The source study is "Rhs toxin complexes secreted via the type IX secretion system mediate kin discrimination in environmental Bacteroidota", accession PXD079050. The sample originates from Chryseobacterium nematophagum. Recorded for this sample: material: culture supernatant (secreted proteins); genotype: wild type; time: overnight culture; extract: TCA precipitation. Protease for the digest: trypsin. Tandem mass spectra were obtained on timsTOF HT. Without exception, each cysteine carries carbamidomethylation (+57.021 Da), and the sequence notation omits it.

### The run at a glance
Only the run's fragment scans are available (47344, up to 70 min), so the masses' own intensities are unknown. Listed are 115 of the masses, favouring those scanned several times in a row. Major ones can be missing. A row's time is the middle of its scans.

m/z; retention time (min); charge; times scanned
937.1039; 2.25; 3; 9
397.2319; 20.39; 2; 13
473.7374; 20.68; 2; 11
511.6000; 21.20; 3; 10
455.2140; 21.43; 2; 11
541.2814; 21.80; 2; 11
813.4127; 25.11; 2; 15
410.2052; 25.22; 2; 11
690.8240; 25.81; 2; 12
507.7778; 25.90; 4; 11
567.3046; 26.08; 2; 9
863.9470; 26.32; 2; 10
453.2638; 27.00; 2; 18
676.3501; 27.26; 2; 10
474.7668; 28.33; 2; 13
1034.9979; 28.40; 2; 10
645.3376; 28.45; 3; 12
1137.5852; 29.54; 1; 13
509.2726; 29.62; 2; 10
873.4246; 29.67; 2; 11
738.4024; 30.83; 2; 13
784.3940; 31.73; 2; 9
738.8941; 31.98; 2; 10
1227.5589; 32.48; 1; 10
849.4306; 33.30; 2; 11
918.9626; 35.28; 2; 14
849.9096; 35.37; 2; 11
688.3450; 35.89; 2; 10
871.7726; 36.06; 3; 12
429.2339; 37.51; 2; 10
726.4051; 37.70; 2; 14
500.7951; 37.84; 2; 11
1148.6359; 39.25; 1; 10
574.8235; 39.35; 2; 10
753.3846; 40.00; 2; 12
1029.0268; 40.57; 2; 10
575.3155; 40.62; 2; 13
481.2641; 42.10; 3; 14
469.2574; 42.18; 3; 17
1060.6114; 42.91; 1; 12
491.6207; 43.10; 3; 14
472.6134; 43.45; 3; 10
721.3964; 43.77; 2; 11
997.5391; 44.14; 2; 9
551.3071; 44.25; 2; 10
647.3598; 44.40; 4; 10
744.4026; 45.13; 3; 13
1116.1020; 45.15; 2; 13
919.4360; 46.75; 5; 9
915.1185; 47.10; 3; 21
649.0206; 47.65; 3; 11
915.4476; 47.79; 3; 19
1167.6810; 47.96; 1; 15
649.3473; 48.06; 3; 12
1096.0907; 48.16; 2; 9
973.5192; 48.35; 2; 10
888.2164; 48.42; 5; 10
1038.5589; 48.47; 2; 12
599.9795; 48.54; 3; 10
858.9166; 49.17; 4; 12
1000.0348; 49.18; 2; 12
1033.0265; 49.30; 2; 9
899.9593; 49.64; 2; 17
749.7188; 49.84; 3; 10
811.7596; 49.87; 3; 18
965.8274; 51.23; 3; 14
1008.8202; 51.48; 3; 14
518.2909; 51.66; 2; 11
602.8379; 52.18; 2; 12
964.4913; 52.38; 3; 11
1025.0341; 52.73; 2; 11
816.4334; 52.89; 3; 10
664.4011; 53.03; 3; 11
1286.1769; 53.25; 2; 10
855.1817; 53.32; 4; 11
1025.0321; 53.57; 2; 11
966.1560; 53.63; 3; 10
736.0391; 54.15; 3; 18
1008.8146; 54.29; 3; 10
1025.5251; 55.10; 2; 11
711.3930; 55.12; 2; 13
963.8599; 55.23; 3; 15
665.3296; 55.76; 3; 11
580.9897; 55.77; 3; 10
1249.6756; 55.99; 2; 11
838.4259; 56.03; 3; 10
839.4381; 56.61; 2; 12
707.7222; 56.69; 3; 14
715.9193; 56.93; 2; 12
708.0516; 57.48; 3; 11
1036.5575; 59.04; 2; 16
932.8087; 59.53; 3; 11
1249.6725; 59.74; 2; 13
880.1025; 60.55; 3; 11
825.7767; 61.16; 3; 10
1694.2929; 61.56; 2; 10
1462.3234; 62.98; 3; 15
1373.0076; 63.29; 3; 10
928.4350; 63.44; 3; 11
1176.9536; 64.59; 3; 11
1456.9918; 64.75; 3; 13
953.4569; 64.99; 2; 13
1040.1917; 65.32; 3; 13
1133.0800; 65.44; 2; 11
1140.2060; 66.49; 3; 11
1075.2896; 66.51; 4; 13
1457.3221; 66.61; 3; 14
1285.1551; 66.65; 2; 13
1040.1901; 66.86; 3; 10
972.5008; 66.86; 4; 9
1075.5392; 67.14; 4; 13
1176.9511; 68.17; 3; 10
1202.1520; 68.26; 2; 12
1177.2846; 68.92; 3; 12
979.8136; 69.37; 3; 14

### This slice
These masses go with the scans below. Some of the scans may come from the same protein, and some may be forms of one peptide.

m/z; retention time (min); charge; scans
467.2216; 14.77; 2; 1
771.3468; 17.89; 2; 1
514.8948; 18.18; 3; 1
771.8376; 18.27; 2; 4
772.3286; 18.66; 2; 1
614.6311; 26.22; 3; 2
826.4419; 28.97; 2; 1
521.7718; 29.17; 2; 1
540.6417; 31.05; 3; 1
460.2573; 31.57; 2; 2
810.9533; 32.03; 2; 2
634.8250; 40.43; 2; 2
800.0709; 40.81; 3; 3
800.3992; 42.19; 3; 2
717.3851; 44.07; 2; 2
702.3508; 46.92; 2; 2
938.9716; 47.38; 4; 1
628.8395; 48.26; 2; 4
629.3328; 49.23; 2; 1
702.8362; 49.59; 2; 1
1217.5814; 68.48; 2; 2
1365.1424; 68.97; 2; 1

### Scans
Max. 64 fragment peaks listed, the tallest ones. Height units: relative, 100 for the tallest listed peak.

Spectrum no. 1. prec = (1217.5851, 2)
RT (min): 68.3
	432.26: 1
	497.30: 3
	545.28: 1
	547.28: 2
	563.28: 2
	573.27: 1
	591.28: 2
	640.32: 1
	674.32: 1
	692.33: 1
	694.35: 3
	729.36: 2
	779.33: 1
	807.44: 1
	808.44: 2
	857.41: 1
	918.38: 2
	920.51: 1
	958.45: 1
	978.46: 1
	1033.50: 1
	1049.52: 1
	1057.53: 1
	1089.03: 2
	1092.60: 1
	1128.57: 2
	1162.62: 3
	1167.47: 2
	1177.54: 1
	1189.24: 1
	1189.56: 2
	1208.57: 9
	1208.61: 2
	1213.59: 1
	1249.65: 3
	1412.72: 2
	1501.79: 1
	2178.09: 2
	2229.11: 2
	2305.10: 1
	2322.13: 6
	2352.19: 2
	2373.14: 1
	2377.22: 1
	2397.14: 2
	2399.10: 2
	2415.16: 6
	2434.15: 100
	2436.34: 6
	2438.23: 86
Best candidate: QEFSVTNESYSAGNLLFDGTVR
Match confidence: probable, 90%
Source protein: RHS repeat protein (D1632_15390, A0A3M7L862)
Matched peaks: 432.26 = y4; 547.28 = y5; 694.35 = y6; 807.44 = y7; 920.51 = y8; 1162.62 = y11; 1249.65 = y12; 1412.72 = y13; 1089.03 = y20(2+); 591.28 = b5; 692.33 = b6; 573.27 = b5-H2O; 674.32 = b6-H2O; 918.38 = b8-NH3; 563.28 = a5; 1208.57 = precursor-H2O(2+); 2434.15 = precursor

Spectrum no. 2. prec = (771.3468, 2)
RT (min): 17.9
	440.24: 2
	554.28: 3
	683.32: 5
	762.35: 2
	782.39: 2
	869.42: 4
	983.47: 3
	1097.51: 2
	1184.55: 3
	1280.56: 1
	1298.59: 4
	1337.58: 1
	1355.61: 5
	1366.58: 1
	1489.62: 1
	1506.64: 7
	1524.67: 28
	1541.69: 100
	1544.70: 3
Best candidate: WGNSNNSVENHQR
Match confidence: confident, 99%
Source protein: RHS repeat protein (D1632_15390, A0A3M7L862)
Matched peaks: 440.24 = y3; 554.28 = y4; 683.32 = y5; 782.39 = y6; 869.42 = y7; 983.47 = y8; 1097.51 = y9; 1184.55 = y10; 1298.59 = y11; 1355.61 = y12; 762.35 = precursor-H2O(2+); 1541.69 = precursor

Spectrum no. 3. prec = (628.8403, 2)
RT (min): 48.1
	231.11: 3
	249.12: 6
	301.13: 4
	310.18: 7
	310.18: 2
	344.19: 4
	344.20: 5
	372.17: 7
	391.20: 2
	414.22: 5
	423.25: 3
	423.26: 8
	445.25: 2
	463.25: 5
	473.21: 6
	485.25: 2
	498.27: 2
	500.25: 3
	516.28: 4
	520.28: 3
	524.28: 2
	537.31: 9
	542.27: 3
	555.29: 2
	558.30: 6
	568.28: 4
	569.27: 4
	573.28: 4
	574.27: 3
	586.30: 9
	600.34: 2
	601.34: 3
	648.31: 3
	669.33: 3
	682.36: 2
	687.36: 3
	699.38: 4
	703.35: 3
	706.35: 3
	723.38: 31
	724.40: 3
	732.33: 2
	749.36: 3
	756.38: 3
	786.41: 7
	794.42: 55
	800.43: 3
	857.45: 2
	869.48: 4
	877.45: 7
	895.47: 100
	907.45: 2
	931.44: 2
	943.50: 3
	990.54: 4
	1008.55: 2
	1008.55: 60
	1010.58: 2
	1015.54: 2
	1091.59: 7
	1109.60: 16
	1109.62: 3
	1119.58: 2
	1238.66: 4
Best candidate: FTITAWNLYK
Match confidence: confident, 99%
Source protein: RHS repeat protein (D1632_15390, A0A3M7L862)
Matched peaks: 310.18 = y2; 423.26 = y3; 537.31 = y4; 723.38 = y5; 794.42 = y6; 895.47 = y7; 1008.55 = y8; 1109.60 = y9; 555.29 = y9(2+); 249.12 = b2; 463.25 = b4; 520.28 = y4-NH3; 706.35 = y5-NH3; 877.45 = y7-H2O; 990.54 = y8-H2O; 1091.59 = y9-H2O; 231.11 = b2-H2O; 344.20 = b3-H2O; 445.25 = b4-H2O; 516.28 = b5-H2O; 372.17 = internal AWN; 391.20 = internal NLY; 414.22 = internal WNL; 473.21 = internal TAWN; 485.25 = internal AWNL

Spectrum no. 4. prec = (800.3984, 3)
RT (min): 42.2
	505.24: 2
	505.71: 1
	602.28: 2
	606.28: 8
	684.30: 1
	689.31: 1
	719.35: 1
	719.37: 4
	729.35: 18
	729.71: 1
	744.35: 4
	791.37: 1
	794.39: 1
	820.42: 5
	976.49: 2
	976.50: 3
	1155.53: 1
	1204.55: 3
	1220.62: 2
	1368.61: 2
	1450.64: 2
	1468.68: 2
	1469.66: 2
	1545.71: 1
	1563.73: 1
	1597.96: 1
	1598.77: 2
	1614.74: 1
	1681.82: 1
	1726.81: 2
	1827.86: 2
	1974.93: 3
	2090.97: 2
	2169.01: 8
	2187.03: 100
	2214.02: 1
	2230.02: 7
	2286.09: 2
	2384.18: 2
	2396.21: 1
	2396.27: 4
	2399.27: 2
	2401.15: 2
Best candidate: LVPN[Deamidated]FTLDKNTGDYTITDNTR
Match confidence: likely, 65%
Lower-ranked matches: LVPNFTLDKNTGDYTITDNTR isolated at M+1 (unlikely, 25%)
The 1 Da shift has two readings: isotope or deamidation.
Source protein: RHS repeat protein (D1632_15390, A0A3M7L862)
Matched peaks for the leading candidate: 505.24 = y4; 606.28 = y5; 719.37 = y6; 820.42 = y7; 1155.53 = y10; 1726.81 = y15; 1827.86 = y16; 1974.93 = y17; 2187.03 = y19; 2286.09 = y20; 2169.01 = y19-H2O; 794.39 = precursor-H2O(3+); 689.31 = internal PN[Deamidated]FTLD

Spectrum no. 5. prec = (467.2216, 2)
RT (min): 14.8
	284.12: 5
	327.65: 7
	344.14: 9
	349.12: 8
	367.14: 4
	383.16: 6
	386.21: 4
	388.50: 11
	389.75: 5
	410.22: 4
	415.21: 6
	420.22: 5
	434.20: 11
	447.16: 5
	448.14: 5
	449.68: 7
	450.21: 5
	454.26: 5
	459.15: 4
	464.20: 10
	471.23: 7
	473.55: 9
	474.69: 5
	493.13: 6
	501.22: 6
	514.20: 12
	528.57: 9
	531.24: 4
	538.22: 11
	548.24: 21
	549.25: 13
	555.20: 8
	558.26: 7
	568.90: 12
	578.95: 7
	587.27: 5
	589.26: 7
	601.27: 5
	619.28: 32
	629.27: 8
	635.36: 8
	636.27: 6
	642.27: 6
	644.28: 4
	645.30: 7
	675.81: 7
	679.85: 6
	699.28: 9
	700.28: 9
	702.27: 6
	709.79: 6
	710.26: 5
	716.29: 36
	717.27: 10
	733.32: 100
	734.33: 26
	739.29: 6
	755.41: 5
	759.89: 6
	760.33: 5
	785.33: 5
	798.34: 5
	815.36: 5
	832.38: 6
Best candidate: TVNANSGDR
Match confidence: confident, 99%
Source protein: RHS repeat protein (D1632_15390, A0A3M7L862)
Matched peaks: 434.20 = y4; 548.24 = y5; 619.28 = y6; 733.32 = y7; 832.38 = y8; 386.21 = b4; 587.27 = b6; 601.27 = y6-H2O; 716.29 = y7-NH3; 815.36 = y8-NH3

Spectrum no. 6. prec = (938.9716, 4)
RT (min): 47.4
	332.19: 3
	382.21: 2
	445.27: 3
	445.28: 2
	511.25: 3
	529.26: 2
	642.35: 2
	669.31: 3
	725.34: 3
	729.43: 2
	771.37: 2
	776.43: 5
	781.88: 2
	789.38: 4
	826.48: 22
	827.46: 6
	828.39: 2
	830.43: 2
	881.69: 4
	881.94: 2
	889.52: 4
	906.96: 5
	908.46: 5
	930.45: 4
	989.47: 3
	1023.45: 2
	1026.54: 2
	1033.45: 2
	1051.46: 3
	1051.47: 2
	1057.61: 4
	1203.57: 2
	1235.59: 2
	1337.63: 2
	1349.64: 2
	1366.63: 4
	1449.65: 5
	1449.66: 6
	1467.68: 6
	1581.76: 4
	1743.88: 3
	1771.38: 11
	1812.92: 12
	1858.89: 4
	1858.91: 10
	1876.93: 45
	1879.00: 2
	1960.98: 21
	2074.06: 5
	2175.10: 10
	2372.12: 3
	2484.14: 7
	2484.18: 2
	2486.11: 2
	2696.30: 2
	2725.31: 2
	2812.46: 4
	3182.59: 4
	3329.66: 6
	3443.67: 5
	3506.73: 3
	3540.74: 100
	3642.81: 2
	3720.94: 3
Best candidate: LVPNFTLDKNTGDYTITDNTRDSNPALCSVGLIK
Match confidence: probable, 90%
Source protein: RHS repeat protein (D1632_15390, A0A3M7L862)
Matched peaks: 776.43 = y7; 889.52 = y8; 1057.61 = y10; 1960.98 = y18; 2074.06 = y19; 2175.10 = y20; 2725.31 = y25; 3182.59 = y29; 3329.66 = y30; 3443.67 = y31; 3540.74 = y32; 2696.30 = b24; 1876.93 = b17-NH3

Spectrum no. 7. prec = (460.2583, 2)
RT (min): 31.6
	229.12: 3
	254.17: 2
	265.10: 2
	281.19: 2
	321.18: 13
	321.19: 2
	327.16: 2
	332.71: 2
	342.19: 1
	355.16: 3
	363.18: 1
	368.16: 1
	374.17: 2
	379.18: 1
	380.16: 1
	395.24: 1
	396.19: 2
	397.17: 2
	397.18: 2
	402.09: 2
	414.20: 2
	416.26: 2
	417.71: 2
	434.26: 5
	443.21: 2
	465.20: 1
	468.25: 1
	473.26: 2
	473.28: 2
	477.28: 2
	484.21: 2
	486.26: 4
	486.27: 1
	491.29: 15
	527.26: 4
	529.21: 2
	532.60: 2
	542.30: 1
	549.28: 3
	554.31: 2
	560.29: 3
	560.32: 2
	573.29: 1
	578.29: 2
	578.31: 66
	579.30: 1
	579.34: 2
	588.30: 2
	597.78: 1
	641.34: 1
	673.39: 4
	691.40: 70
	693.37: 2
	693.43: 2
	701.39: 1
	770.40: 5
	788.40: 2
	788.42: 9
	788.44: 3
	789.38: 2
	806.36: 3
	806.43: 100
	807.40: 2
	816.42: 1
Best candidate: IDISGLSSK
Match confidence: confident, 99%
Source protein: RHS repeat protein (D1632_15390, A0A3M7L862)
Matched peaks: 321.18 = y3; 434.26 = y4; 491.29 = y5; 578.31 = y6; 691.40 = y7; 806.43 = y8; 229.12 = b2; 486.26 = b5; 416.26 = y4-H2O; 473.28 = y5-H2O; 560.29 = y6-H2O; 673.39 = y7-H2O; 788.42 = y8-H2O; 468.25 = b5-H2O

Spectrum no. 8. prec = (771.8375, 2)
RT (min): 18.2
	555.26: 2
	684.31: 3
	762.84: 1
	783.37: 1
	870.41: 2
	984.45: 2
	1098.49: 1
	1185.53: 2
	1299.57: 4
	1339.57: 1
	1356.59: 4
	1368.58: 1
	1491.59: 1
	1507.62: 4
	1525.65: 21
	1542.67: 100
Against scan 2, this peptide measures about 0.98 Da heavier. Moved by the same mass: scan 2's y4 to 555.26, y5 to 684.31, y6 to 783.37, y7 to 870.41, y8 to 984.45.
Best candidate: WGNSNNSVENHQ[Deamidated]R
Match confidence: possible, 60%
Lower-ranked matches: WGNSNNSVEN[Deamidated]HQR (unlikely, 35%)
The fragments leave the site open.
Source protein: RHS repeat protein (D1632_15390, A0A3M7L862)
Matched peaks for the leading candidate: 555.26 = y4; 684.31 = y5; 783.37 = y6; 870.41 = y7; 984.45 = y8; 1098.49 = y9; 1185.53 = y10; 1299.57 = y11; 1356.59 = y12; 1339.57 = y12-NH3; 762.84 = precursor-H2O(2+); 1542.67 = precursor

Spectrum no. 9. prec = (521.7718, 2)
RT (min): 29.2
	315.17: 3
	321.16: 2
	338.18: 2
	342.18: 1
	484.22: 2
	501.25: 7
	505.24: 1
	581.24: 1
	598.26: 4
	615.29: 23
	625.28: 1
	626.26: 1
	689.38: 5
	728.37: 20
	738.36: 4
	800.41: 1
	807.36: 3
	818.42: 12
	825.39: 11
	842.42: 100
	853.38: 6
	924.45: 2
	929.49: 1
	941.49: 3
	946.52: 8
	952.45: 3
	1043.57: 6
Best candidate: TVNLNYYR
Match confidence: confident, 99%
Source protein: RHS repeat protein (D1632_15390, A0A3M7L862)
Matched peaks: 338.18 = y2; 501.25 = y3; 615.29 = y4; 728.37 = y5; 842.42 = y6; 941.49 = y7; 315.17 = b3; 321.16 = y2-NH3; 484.22 = y3-NH3; 598.26 = y4-NH3; 825.39 = y6-NH3; 924.45 = y7-NH3; 342.18 = internal NLN; 505.24 = internal NLNY

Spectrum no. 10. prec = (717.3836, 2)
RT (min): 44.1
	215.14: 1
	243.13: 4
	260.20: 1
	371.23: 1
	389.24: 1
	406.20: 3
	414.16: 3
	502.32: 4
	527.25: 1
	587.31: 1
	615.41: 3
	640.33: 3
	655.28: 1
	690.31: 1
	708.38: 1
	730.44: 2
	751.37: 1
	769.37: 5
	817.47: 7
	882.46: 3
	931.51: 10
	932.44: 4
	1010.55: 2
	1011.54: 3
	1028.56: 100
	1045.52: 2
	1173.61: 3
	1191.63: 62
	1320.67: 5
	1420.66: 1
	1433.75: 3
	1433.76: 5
Best candidate: IEYPNSDILEIK
Match confidence: confident, 99%
Source protein: RHS repeat protein (D1632_15390, A0A3M7L862)
Matched peaks: 260.20 = y2; 389.24 = y3; 502.32 = y4; 615.41 = y5; 730.44 = y6; 817.47 = y7; 931.51 = y8; 1028.56 = y9; 1191.63 = y10; 1320.67 = y11; 243.13 = b2; 406.20 = b3; 932.44 = b8; 1045.52 = b9; 371.23 = y3-H2O; 1010.55 = y9-H2O; 1011.54 = y9-NH3; 1173.61 = y10-H2O; 215.14 = a2; 708.38 = precursor-H2O(2+); 1433.76 = precursor; 414.16 = internal PNSD; 527.25 = internal PNSDI; 640.33 = internal PNSDIL

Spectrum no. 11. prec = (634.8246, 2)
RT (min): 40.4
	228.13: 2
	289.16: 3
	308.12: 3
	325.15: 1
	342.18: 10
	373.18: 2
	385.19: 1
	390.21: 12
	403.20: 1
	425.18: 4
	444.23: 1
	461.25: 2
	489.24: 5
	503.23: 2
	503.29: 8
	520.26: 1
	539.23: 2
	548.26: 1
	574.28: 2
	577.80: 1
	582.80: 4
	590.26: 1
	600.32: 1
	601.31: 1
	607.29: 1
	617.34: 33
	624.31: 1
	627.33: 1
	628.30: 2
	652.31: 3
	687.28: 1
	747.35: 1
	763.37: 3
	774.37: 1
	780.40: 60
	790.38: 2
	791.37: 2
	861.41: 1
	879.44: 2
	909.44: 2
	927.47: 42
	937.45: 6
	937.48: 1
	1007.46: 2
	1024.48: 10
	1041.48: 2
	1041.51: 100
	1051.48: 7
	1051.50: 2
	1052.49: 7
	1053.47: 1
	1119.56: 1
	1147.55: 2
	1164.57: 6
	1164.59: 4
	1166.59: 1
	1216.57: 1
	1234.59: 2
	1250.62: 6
Best candidate: NINFYNITGGR
Match confidence: confident, 99%
Source protein: RHS repeat protein (D1632_15390, A0A3M7L862)
Matched peaks: 289.16 = y3; 390.21 = y4; 503.29 = y5; 617.34 = y6; 780.40 = y7; 927.47 = y8; 1041.51 = y9; 577.80 = y10(2+); 228.13 = b2; 342.18 = b3; 489.24 = b4; 652.31 = b5; 879.44 = b7; 373.18 = y4-NH3; 763.37 = y7-NH3; 1024.48 = y9-NH3; 325.15 = b3-NH3; 624.31 = a5; 425.18 = internal NFY; 539.23 = internal NFYN

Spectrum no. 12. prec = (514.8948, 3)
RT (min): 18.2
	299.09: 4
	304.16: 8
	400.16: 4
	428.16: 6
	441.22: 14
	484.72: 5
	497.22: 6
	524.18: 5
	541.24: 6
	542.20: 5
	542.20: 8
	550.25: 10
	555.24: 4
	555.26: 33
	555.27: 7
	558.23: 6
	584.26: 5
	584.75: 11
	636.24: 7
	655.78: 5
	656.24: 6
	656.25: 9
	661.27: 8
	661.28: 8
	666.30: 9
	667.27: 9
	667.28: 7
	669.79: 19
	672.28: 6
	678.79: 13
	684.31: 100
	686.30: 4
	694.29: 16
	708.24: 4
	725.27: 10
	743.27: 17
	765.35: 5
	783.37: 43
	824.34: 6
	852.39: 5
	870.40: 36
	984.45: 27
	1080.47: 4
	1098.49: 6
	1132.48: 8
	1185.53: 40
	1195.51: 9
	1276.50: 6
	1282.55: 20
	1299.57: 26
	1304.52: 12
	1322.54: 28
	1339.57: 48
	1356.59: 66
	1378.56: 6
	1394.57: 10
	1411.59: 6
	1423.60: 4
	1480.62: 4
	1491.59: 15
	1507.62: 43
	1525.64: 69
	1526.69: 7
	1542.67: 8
Compared with scan 2, this peptide measures about 0.98 Da heavier. Shifted by that mass: that scan's y3 to 441.22, y4 to 555.26, y5 to 684.31, y6 to 783.37, y7 to 870.40.
Best candidate: WGNSNNSVENHQ[Deamidated]R
Match confidence: confident, 99%
Source protein: RHS repeat protein (D1632_15390, A0A3M7L862)
Matched peaks: 304.16 = y2; 441.22 = y3; 555.26 = y4; 684.31 = y5; 783.37 = y6; 870.40 = y7; 984.45 = y8; 1098.49 = y9; 1185.53 = y10; 1299.57 = y11; 1356.59 = y12; 678.79 = y12(2+); 666.30 = y5-H2O; 667.27 = y5-NH3; 765.35 = y6-H2O; 852.39 = y7-H2O; 1080.47 = y9-H2O; 541.24 = y9-NH3(2+); 584.26 = y10-H2O(2+); 584.75 = y10-NH3(2+); 1282.55 = y11-NH3; 1339.57 = y12-NH3; 669.79 = y12-H2O(2+); 428.16 = b4-NH3; 542.20 = b5-NH3; 656.25 = b6-NH3; 743.27 = b7-NH3; 1542.67 = precursor

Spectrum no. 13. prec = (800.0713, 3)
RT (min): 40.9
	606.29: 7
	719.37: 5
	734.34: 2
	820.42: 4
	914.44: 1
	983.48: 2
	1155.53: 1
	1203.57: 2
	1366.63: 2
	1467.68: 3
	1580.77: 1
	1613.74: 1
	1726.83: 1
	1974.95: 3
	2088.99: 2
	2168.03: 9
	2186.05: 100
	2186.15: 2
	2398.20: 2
Best candidate: LVPNFTLDKNTGDYTITDNTR
Match confidence: confident, 99%
Source protein: RHS repeat protein (D1632_15390, A0A3M7L862)
Matched peaks: 606.29 = y5; 719.37 = y6; 820.42 = y7; 983.48 = y8; 1155.53 = y10; 1613.74 = y14; 1726.83 = y15; 914.44 = y16(2+); 1974.95 = y17; 2088.99 = y18; 2186.05 = y19; 2168.03 = y19-H2O; 2398.20 = precursor

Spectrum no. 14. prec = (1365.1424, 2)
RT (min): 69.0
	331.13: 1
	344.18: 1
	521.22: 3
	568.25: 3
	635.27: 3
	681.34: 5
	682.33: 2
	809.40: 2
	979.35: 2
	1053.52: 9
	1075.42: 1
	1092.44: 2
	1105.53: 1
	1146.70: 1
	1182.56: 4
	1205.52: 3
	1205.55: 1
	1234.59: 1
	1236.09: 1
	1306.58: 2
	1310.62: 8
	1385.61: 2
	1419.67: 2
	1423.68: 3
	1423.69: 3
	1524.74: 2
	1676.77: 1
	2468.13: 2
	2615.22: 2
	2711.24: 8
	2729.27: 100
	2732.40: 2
Best candidate: NFCVNNDDILTLQEPFQLMFDR
Match confidence: confident, 99%
Source protein: RHS repeat protein (D1632_15390, A0A3M7L862)
Matched peaks: 568.25 = y4; 681.34 = y5; 809.40 = y6; 1053.52 = y8; 1182.56 = y9; 1310.62 = y10; 1423.69 = y11; 1524.74 = y12; 2468.13 = y20; 1234.59 = y20(2+); 2615.22 = y21; 521.22 = b4; 635.27 = b5; 979.35 = b8; 1092.44 = b9; 1205.52 = b10; 1306.58 = b11; 1419.67 = b12; 1676.77 = b14; 1075.42 = b9-NH3; 2729.27 = precursor

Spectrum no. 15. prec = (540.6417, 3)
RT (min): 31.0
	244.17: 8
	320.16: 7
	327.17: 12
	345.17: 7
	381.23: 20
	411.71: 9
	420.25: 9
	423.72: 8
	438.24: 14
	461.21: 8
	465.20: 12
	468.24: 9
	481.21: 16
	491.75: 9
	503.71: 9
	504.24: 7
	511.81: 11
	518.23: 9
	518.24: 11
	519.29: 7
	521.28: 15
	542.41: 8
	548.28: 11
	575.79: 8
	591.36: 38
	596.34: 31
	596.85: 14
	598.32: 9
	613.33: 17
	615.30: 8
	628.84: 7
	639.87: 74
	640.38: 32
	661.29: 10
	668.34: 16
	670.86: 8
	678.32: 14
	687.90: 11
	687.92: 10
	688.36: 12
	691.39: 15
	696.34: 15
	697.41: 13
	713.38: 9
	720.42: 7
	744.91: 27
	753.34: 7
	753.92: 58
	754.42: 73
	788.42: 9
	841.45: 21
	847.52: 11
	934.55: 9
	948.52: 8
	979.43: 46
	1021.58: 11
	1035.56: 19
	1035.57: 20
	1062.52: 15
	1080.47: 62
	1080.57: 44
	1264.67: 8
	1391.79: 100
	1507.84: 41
Best candidate: IDISGLSSKQPLHPK
Match confidence: confident, 99%
Source protein: RHS repeat protein (D1632_15390, A0A3M7L862)
Matched peaks: 381.23 = y3; 591.36 = y5; 847.52 = y7; 934.55 = y8; 1021.58 = y9; 596.34 = y11(2+); 639.87 = y12(2+); 1391.79 = y13; 753.92 = y14(2+); 687.90 = y13-NH3(2+); 744.91 = y14-H2O(2+); 468.24 = b5-H2O; 754.42 = y14(2+) M+1

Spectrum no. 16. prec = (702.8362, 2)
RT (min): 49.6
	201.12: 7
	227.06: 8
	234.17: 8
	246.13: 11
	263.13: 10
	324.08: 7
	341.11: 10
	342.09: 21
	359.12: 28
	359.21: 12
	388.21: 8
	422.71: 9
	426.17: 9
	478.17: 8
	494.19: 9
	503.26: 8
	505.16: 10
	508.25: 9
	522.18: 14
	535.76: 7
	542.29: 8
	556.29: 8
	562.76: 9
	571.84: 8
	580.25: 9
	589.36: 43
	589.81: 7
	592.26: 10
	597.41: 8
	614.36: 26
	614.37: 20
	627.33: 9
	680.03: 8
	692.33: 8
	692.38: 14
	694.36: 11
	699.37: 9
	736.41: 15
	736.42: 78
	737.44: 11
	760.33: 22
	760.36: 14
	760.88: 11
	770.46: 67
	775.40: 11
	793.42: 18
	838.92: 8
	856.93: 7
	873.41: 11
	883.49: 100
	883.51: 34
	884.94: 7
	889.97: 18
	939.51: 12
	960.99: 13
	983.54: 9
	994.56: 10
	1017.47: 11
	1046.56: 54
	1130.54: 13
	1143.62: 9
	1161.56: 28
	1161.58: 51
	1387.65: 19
Best candidate: NQ[Deamidated]DYFFLETVK
Match confidence: probable, 85%
Lower-ranked matches: N[Deamidated]QDYFFLETVK (unlikely, 15%)
The fragments leave the site open.
Source protein: RHS repeat protein (D1632_15390, A0A3M7L862)
Matched peaks for the leading candidate: 589.36 = y5; 736.42 = y6; 883.49 = y7; 1046.56 = y8; 1161.58 = y9; 359.12 = b3; 522.18 = b4; 227.06 = b2-NH3; 341.11 = b3-H2O; 342.09 = b3-NH3; 505.16 = b4-NH3; 494.19 = a4; 426.17 = internal DYF

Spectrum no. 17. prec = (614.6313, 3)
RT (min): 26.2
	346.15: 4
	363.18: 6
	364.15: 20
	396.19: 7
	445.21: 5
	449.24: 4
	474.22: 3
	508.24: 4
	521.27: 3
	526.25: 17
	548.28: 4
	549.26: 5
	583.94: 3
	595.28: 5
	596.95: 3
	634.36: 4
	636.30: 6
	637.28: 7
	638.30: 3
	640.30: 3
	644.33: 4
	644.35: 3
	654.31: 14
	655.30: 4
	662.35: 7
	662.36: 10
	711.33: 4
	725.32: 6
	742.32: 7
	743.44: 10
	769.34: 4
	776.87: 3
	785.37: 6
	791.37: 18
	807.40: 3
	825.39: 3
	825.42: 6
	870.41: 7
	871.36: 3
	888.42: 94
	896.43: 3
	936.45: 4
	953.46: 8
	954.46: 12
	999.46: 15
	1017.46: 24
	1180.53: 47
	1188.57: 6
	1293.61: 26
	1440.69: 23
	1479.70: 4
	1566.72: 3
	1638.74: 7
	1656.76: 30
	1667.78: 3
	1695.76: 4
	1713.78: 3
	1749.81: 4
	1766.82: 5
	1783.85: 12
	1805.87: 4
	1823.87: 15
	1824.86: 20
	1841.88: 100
Best candidate: GKSEFIYEPHQYSEK
Match confidence: confident, 99%
Source protein: RHS repeat protein (D1632_15390, A0A3M7L862)
Matched peaks: 363.18 = y3; 526.25 = y4; 654.31 = y5; 791.37 = y6; 396.19 = y6(2+); 888.42 = y7; 1017.46 = y8; 1180.53 = y9; 1293.61 = y10; 1440.69 = y11; 785.37 = y12(2+); 1656.76 = y13; 549.26 = b5; 662.35 = b6; 825.42 = b7; 954.46 = b8; 1188.57 = b10; 1479.70 = b12; 1566.72 = b13; 1695.76 = b14; 508.24 = y4-H2O; 636.30 = y5-H2O; 637.28 = y5-NH3; 870.41 = y7-H2O; 999.46 = y8-H2O; 638.30 = y10-H2O(2+); 1638.74 = y13-H2O; 1766.82 = y14-H2O; 644.35 = b6-H2O; 807.40 = b7-H2O; 936.45 = b8-H2O; 521.27 = a5; 1667.78 = a14; 1841.88 = precursor; 364.15 = internal SEF; 742.32 = internal PHQYSE

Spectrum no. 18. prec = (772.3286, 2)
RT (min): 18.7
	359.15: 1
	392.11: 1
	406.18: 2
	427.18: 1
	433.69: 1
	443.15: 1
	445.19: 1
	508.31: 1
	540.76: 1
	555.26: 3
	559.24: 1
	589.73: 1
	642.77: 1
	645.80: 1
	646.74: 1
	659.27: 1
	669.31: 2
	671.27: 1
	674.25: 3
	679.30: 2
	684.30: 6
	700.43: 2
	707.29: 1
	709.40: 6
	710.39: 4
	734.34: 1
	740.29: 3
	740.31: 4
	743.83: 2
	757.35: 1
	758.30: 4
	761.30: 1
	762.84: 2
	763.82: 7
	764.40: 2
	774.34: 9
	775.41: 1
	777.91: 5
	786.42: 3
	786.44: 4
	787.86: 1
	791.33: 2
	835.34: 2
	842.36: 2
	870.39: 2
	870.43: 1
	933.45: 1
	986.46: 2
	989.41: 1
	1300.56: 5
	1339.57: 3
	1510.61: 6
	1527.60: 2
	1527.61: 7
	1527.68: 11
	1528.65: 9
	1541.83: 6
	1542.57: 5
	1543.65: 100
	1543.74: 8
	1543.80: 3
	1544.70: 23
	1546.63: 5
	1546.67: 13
Best candidate: WGNSNN[Deamidated]SVENHQ[Deamidated]R
Match confidence: unlikely, 35%
Lower-ranked matches: WGNSNN[Deamidated]SVEN[Deamidated]HQR (unlikely, 20%); WGNSN[Deamidated]NSVENHQ[Deamidated]R (unlikely, 5%); other (possible, 40%)
The fragments leave the site open.
Source protein: RHS repeat protein (D1632_15390, A0A3M7L862), if the peptide is right
Matched peaks for the leading candidate: 555.26 = y4; 684.30 = y5; 870.39 = y7; 1300.56 = y11; 679.30 = y12(2+); 445.19 = b4; 559.24 = b5; 674.25 = b6; 761.30 = b7; 989.41 = b9; 1339.57 = y12-H2O; 427.18 = b4-H2O; 842.36 = b8-H2O; 763.82 = precursor-NH3(2+)

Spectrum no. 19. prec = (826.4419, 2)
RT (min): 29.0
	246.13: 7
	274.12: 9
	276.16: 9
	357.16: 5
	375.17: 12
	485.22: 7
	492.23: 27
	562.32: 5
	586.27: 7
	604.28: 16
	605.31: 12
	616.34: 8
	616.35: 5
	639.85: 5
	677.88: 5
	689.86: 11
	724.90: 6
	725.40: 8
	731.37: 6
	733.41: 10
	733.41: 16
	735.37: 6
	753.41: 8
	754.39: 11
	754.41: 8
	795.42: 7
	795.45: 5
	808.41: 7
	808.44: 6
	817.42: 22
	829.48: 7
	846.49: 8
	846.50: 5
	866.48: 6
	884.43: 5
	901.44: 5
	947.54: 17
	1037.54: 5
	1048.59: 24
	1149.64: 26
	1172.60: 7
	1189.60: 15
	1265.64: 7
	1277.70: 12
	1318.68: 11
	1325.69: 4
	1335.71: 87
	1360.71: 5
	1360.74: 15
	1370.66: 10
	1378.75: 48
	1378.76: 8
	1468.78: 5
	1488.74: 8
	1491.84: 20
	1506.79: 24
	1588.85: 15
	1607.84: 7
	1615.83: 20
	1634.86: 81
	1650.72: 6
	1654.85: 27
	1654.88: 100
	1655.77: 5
Best candidate: CLTQTTTIKITDEK
Match confidence: confident, 99%
Source protein: RHS repeat protein (D1632_15390, A0A3M7L862)
Matched peaks: 276.16 = y2; 492.23 = y4; 605.31 = y5; 733.41 = y6; 846.49 = y7; 947.54 = y8; 1048.59 = y9; 1149.64 = y10; 1277.70 = y11; 1378.75 = y12; 689.86 = y12(2+); 1491.84 = y13; 274.12 = b2; 375.17 = b3; 604.28 = b5; 829.48 = y7-NH3; 1360.74 = y12-H2O; 357.16 = b3-H2O; 485.22 = b4-H2O; 586.27 = b5-H2O; 901.44 = b8-H2O; 1488.74 = b13-NH3; 246.13 = a2; 817.42 = precursor-H2O(2+)

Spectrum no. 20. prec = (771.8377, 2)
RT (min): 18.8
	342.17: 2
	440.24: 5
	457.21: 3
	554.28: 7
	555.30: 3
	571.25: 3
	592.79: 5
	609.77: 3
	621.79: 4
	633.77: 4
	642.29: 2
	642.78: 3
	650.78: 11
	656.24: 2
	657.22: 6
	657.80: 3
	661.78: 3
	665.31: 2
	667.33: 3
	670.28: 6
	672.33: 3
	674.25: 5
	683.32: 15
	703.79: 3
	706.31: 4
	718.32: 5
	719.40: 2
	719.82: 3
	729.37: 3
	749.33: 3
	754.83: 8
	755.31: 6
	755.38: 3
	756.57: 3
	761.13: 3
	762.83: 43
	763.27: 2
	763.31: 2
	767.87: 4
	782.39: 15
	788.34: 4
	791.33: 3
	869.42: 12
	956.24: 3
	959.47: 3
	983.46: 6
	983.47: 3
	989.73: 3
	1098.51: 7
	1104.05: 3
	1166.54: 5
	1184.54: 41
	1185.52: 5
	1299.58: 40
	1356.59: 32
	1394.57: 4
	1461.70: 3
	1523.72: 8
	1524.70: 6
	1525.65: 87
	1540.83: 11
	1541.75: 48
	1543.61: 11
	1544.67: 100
Against scan 2, the neutral mass is about 0.98 Da heavier. The peaks in common include that scan's y3, y4, y5, y6, y7, y8 and y10. Shifted by that mass: that scan's y11 to 1299.58, y12 to 1356.59.
Best candidate: WGN[Deamidated]SNNSVENHQR
Match confidence: probable, 95%
Source protein: RHS repeat protein (D1632_15390, A0A3M7L862)
Matched peaks: 440.24 = y3; 554.28 = y4; 683.32 = y5; 782.39 = y6; 869.42 = y7; 983.47 = y8; 1184.54 = y10; 1299.58 = y11; 1356.59 = y12; 674.25 = b6; 665.31 = y5-H2O; 1166.54 = y10-H2O; 670.28 = y12-NH3(2+); 656.24 = b6-H2O; 657.22 = b6-NH3; 762.83 = precursor-H2O(2+)

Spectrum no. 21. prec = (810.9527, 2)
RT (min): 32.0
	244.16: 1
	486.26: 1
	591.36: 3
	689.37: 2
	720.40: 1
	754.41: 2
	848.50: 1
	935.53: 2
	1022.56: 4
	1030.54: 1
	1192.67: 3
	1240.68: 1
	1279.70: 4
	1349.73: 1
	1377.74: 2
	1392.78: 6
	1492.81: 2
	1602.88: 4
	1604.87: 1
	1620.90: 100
Relative to scan 15, this peptide measures about 0.99 Da heavier. Shared peaks include that scan's y5. Shifted by that mass, divided by the ion's charge: that scan's y7 to 848.50, y8 to 935.53, y9 to 1022.56, y13 to 1392.78, y14(2+) to 754.41.
Best candidate: IDISGLSSKQ[Deamidated]PLHPK
Match confidence: confident, 99%
Source protein: RHS repeat protein (D1632_15390, A0A3M7L862)
Matched peaks: 244.16 = y2; 591.36 = y5; 720.40 = y6; 848.50 = y7; 935.53 = y8; 1022.56 = y9; 1192.67 = y11; 1279.70 = y12; 1392.78 = y13; 754.41 = y14(2+); 486.26 = b5; 1030.54 = b10; 1240.68 = b12; 1377.74 = b13; 689.37 = b13(2+); 1620.90 = precursor

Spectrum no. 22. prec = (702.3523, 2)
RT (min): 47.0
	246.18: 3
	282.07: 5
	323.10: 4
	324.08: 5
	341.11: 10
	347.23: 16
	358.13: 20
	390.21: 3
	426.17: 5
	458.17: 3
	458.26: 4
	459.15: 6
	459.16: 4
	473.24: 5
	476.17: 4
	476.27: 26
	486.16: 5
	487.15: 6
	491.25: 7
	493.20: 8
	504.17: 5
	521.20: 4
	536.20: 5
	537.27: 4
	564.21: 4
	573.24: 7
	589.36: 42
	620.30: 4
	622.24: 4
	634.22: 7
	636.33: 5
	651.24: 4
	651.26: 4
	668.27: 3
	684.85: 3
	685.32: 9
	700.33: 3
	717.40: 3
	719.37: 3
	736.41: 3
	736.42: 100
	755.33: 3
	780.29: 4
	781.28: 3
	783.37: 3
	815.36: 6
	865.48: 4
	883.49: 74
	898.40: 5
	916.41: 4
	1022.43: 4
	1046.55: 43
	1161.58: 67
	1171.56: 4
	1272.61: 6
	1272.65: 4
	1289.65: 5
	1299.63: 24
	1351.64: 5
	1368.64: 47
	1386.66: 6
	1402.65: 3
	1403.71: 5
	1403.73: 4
Compared with scan 16, the neutral mass is about 0.97 Da lighter. Shared peaks include scan 16's y5, y6, y7, y8 and y9.
Best candidate: NQDYFFLETVK
Match confidence: confident, 99%
Source protein: RHS repeat protein (D1632_15390, A0A3M7L862)
Matched peaks: 246.18 = y2; 347.23 = y3; 476.27 = y4; 589.36 = y5; 736.42 = y6; 883.49 = y7; 1046.55 = y8; 1161.58 = y9; 1289.65 = y10; 358.13 = b3; 521.20 = b4; 668.27 = b5; 458.26 = y4-H2O; 865.48 = y7-H2O; 1272.61 = y10-NH3; 636.33 = y10-H2O(2+); 341.11 = b3-NH3; 504.17 = b4-NH3; 651.24 = b5-NH3; 493.20 = a4; 426.17 = internal DYF; 491.25 = internal FLET; 573.24 = internal DYFF

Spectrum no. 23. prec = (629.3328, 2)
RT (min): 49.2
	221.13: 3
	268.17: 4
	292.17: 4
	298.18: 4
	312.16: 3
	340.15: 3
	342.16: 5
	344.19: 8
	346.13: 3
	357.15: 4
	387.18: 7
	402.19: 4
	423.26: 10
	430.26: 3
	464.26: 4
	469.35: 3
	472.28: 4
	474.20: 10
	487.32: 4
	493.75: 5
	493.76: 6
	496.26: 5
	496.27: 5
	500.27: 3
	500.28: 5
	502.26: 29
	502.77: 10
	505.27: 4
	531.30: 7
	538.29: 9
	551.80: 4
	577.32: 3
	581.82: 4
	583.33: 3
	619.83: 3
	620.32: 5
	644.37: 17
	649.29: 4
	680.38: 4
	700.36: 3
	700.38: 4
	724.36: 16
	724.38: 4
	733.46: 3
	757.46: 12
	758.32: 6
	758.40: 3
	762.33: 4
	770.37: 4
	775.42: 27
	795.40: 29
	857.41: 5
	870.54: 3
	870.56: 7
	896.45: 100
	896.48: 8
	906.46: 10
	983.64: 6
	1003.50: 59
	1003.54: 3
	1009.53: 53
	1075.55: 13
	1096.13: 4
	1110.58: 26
Compared with scan 3, this peptide measures about 0.99 Da heavier. The peaks in common include scan 3's y3. Shifted by that mass: scan 3's y4 to 538.29, y5 to 724.36, y6 to 795.40, y7 to 896.45, y8 to 1009.53.
Best candidate: FTITAWN[Deamidated]LYK
Match confidence: confident, 99%
Source protein: RHS repeat protein (D1632_15390, A0A3M7L862)
Matched peaks: 423.26 = y3; 538.29 = y4; 724.36 = y5; 795.40 = y6; 896.45 = y7; 1009.53 = y8; 505.27 = y8(2+); 1110.58 = y9; 292.17 = y2-H2O; 496.26 = y8-H2O(2+); 344.19 = b3-H2O; 221.13 = a2; 620.32 = precursor-H2O(2+); 474.20 = internal TAWN[Deamidated]

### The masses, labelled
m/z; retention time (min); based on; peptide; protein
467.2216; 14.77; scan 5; TVNANSGDR; RHS repeat protein (A0A3M7L862)
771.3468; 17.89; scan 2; WGNSNNSVENHQR; RHS repeat protein (A0A3M7L862)
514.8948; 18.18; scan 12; WGNSNNSVENHQ[Deamidated]R; RHS repeat protein (A0A3M7L862)
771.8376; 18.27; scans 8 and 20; WGN[Deamidated]SNNSVENHQR; RHS repeat protein (A0A3M7L862)
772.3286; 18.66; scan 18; WGNSNN[Deamidated]SVENHQ[Deamidated]R (only a guess); RHS repeat protein (A0A3M7L862), if the peptide is right
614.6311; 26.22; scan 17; GKSEFIYEPHQYSEK; RHS repeat protein (A0A3M7L862)
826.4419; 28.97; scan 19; CLTQTTTIKITDEK; RHS repeat protein (A0A3M7L862)
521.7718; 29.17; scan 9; TVNLNYYR; RHS repeat protein (A0A3M7L862)
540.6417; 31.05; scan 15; IDISGLSSKQPLHPK; RHS repeat protein (A0A3M7L862)
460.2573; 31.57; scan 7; IDISGLSSK; RHS repeat protein (A0A3M7L862)
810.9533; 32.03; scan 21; IDISGLSSKQ[Deamidated]PLHPK; RHS repeat protein (A0A3M7L862)
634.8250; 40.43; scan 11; NINFYNITGGR; RHS repeat protein (A0A3M7L862)
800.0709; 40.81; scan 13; LVPNFTLDKNTGDYTITDNTR; RHS repeat protein (A0A3M7L862)
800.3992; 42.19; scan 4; LVPN[Deamidated]FTLDKNTGDYTITDNTR (uncertain); RHS repeat protein (A0A3M7L862)
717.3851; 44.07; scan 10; IEYPNSDILEIK; RHS repeat protein (A0A3M7L862)
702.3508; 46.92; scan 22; NQDYFFLETVK; RHS repeat protein (A0A3M7L862)
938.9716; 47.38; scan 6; LVPNFTLDKNTGDYTITDNTRDSNPALCSVGLIK; RHS repeat protein (A0A3M7L862)
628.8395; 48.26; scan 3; FTITAWNLYK; RHS repeat protein (A0A3M7L862)
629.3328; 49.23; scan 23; FTITAWN[Deamidated]LYK; RHS repeat protein (A0A3M7L862)
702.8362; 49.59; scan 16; NQ[Deamidated]DYFFLETVK (site uncertain); RHS repeat protein (A0A3M7L862)
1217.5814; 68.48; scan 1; QEFSVTNESYSAGNLLFDGTVR; RHS repeat protein (A0A3M7L862)
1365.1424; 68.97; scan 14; NFCVNNDDILTLQEPFQLMFDR; RHS repeat protein (A0A3M7L862)

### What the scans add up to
- Scans 1, 2, 3, 4, 5, 6, 7, 8, 9, 10, 11, 12, 13, 14, 15, 16, 17, 19, 20, 21, 22 and 23: 15 peptides of RHS repeat protein (D1632_15390, A0A3M7L862). These scans cover residues 203-217, 224-237, 265-286, 289-319, 325-359, 402-412, 416-434, 481-514 and 522-536 of its 1014 residues. Scan 18 may belong here too.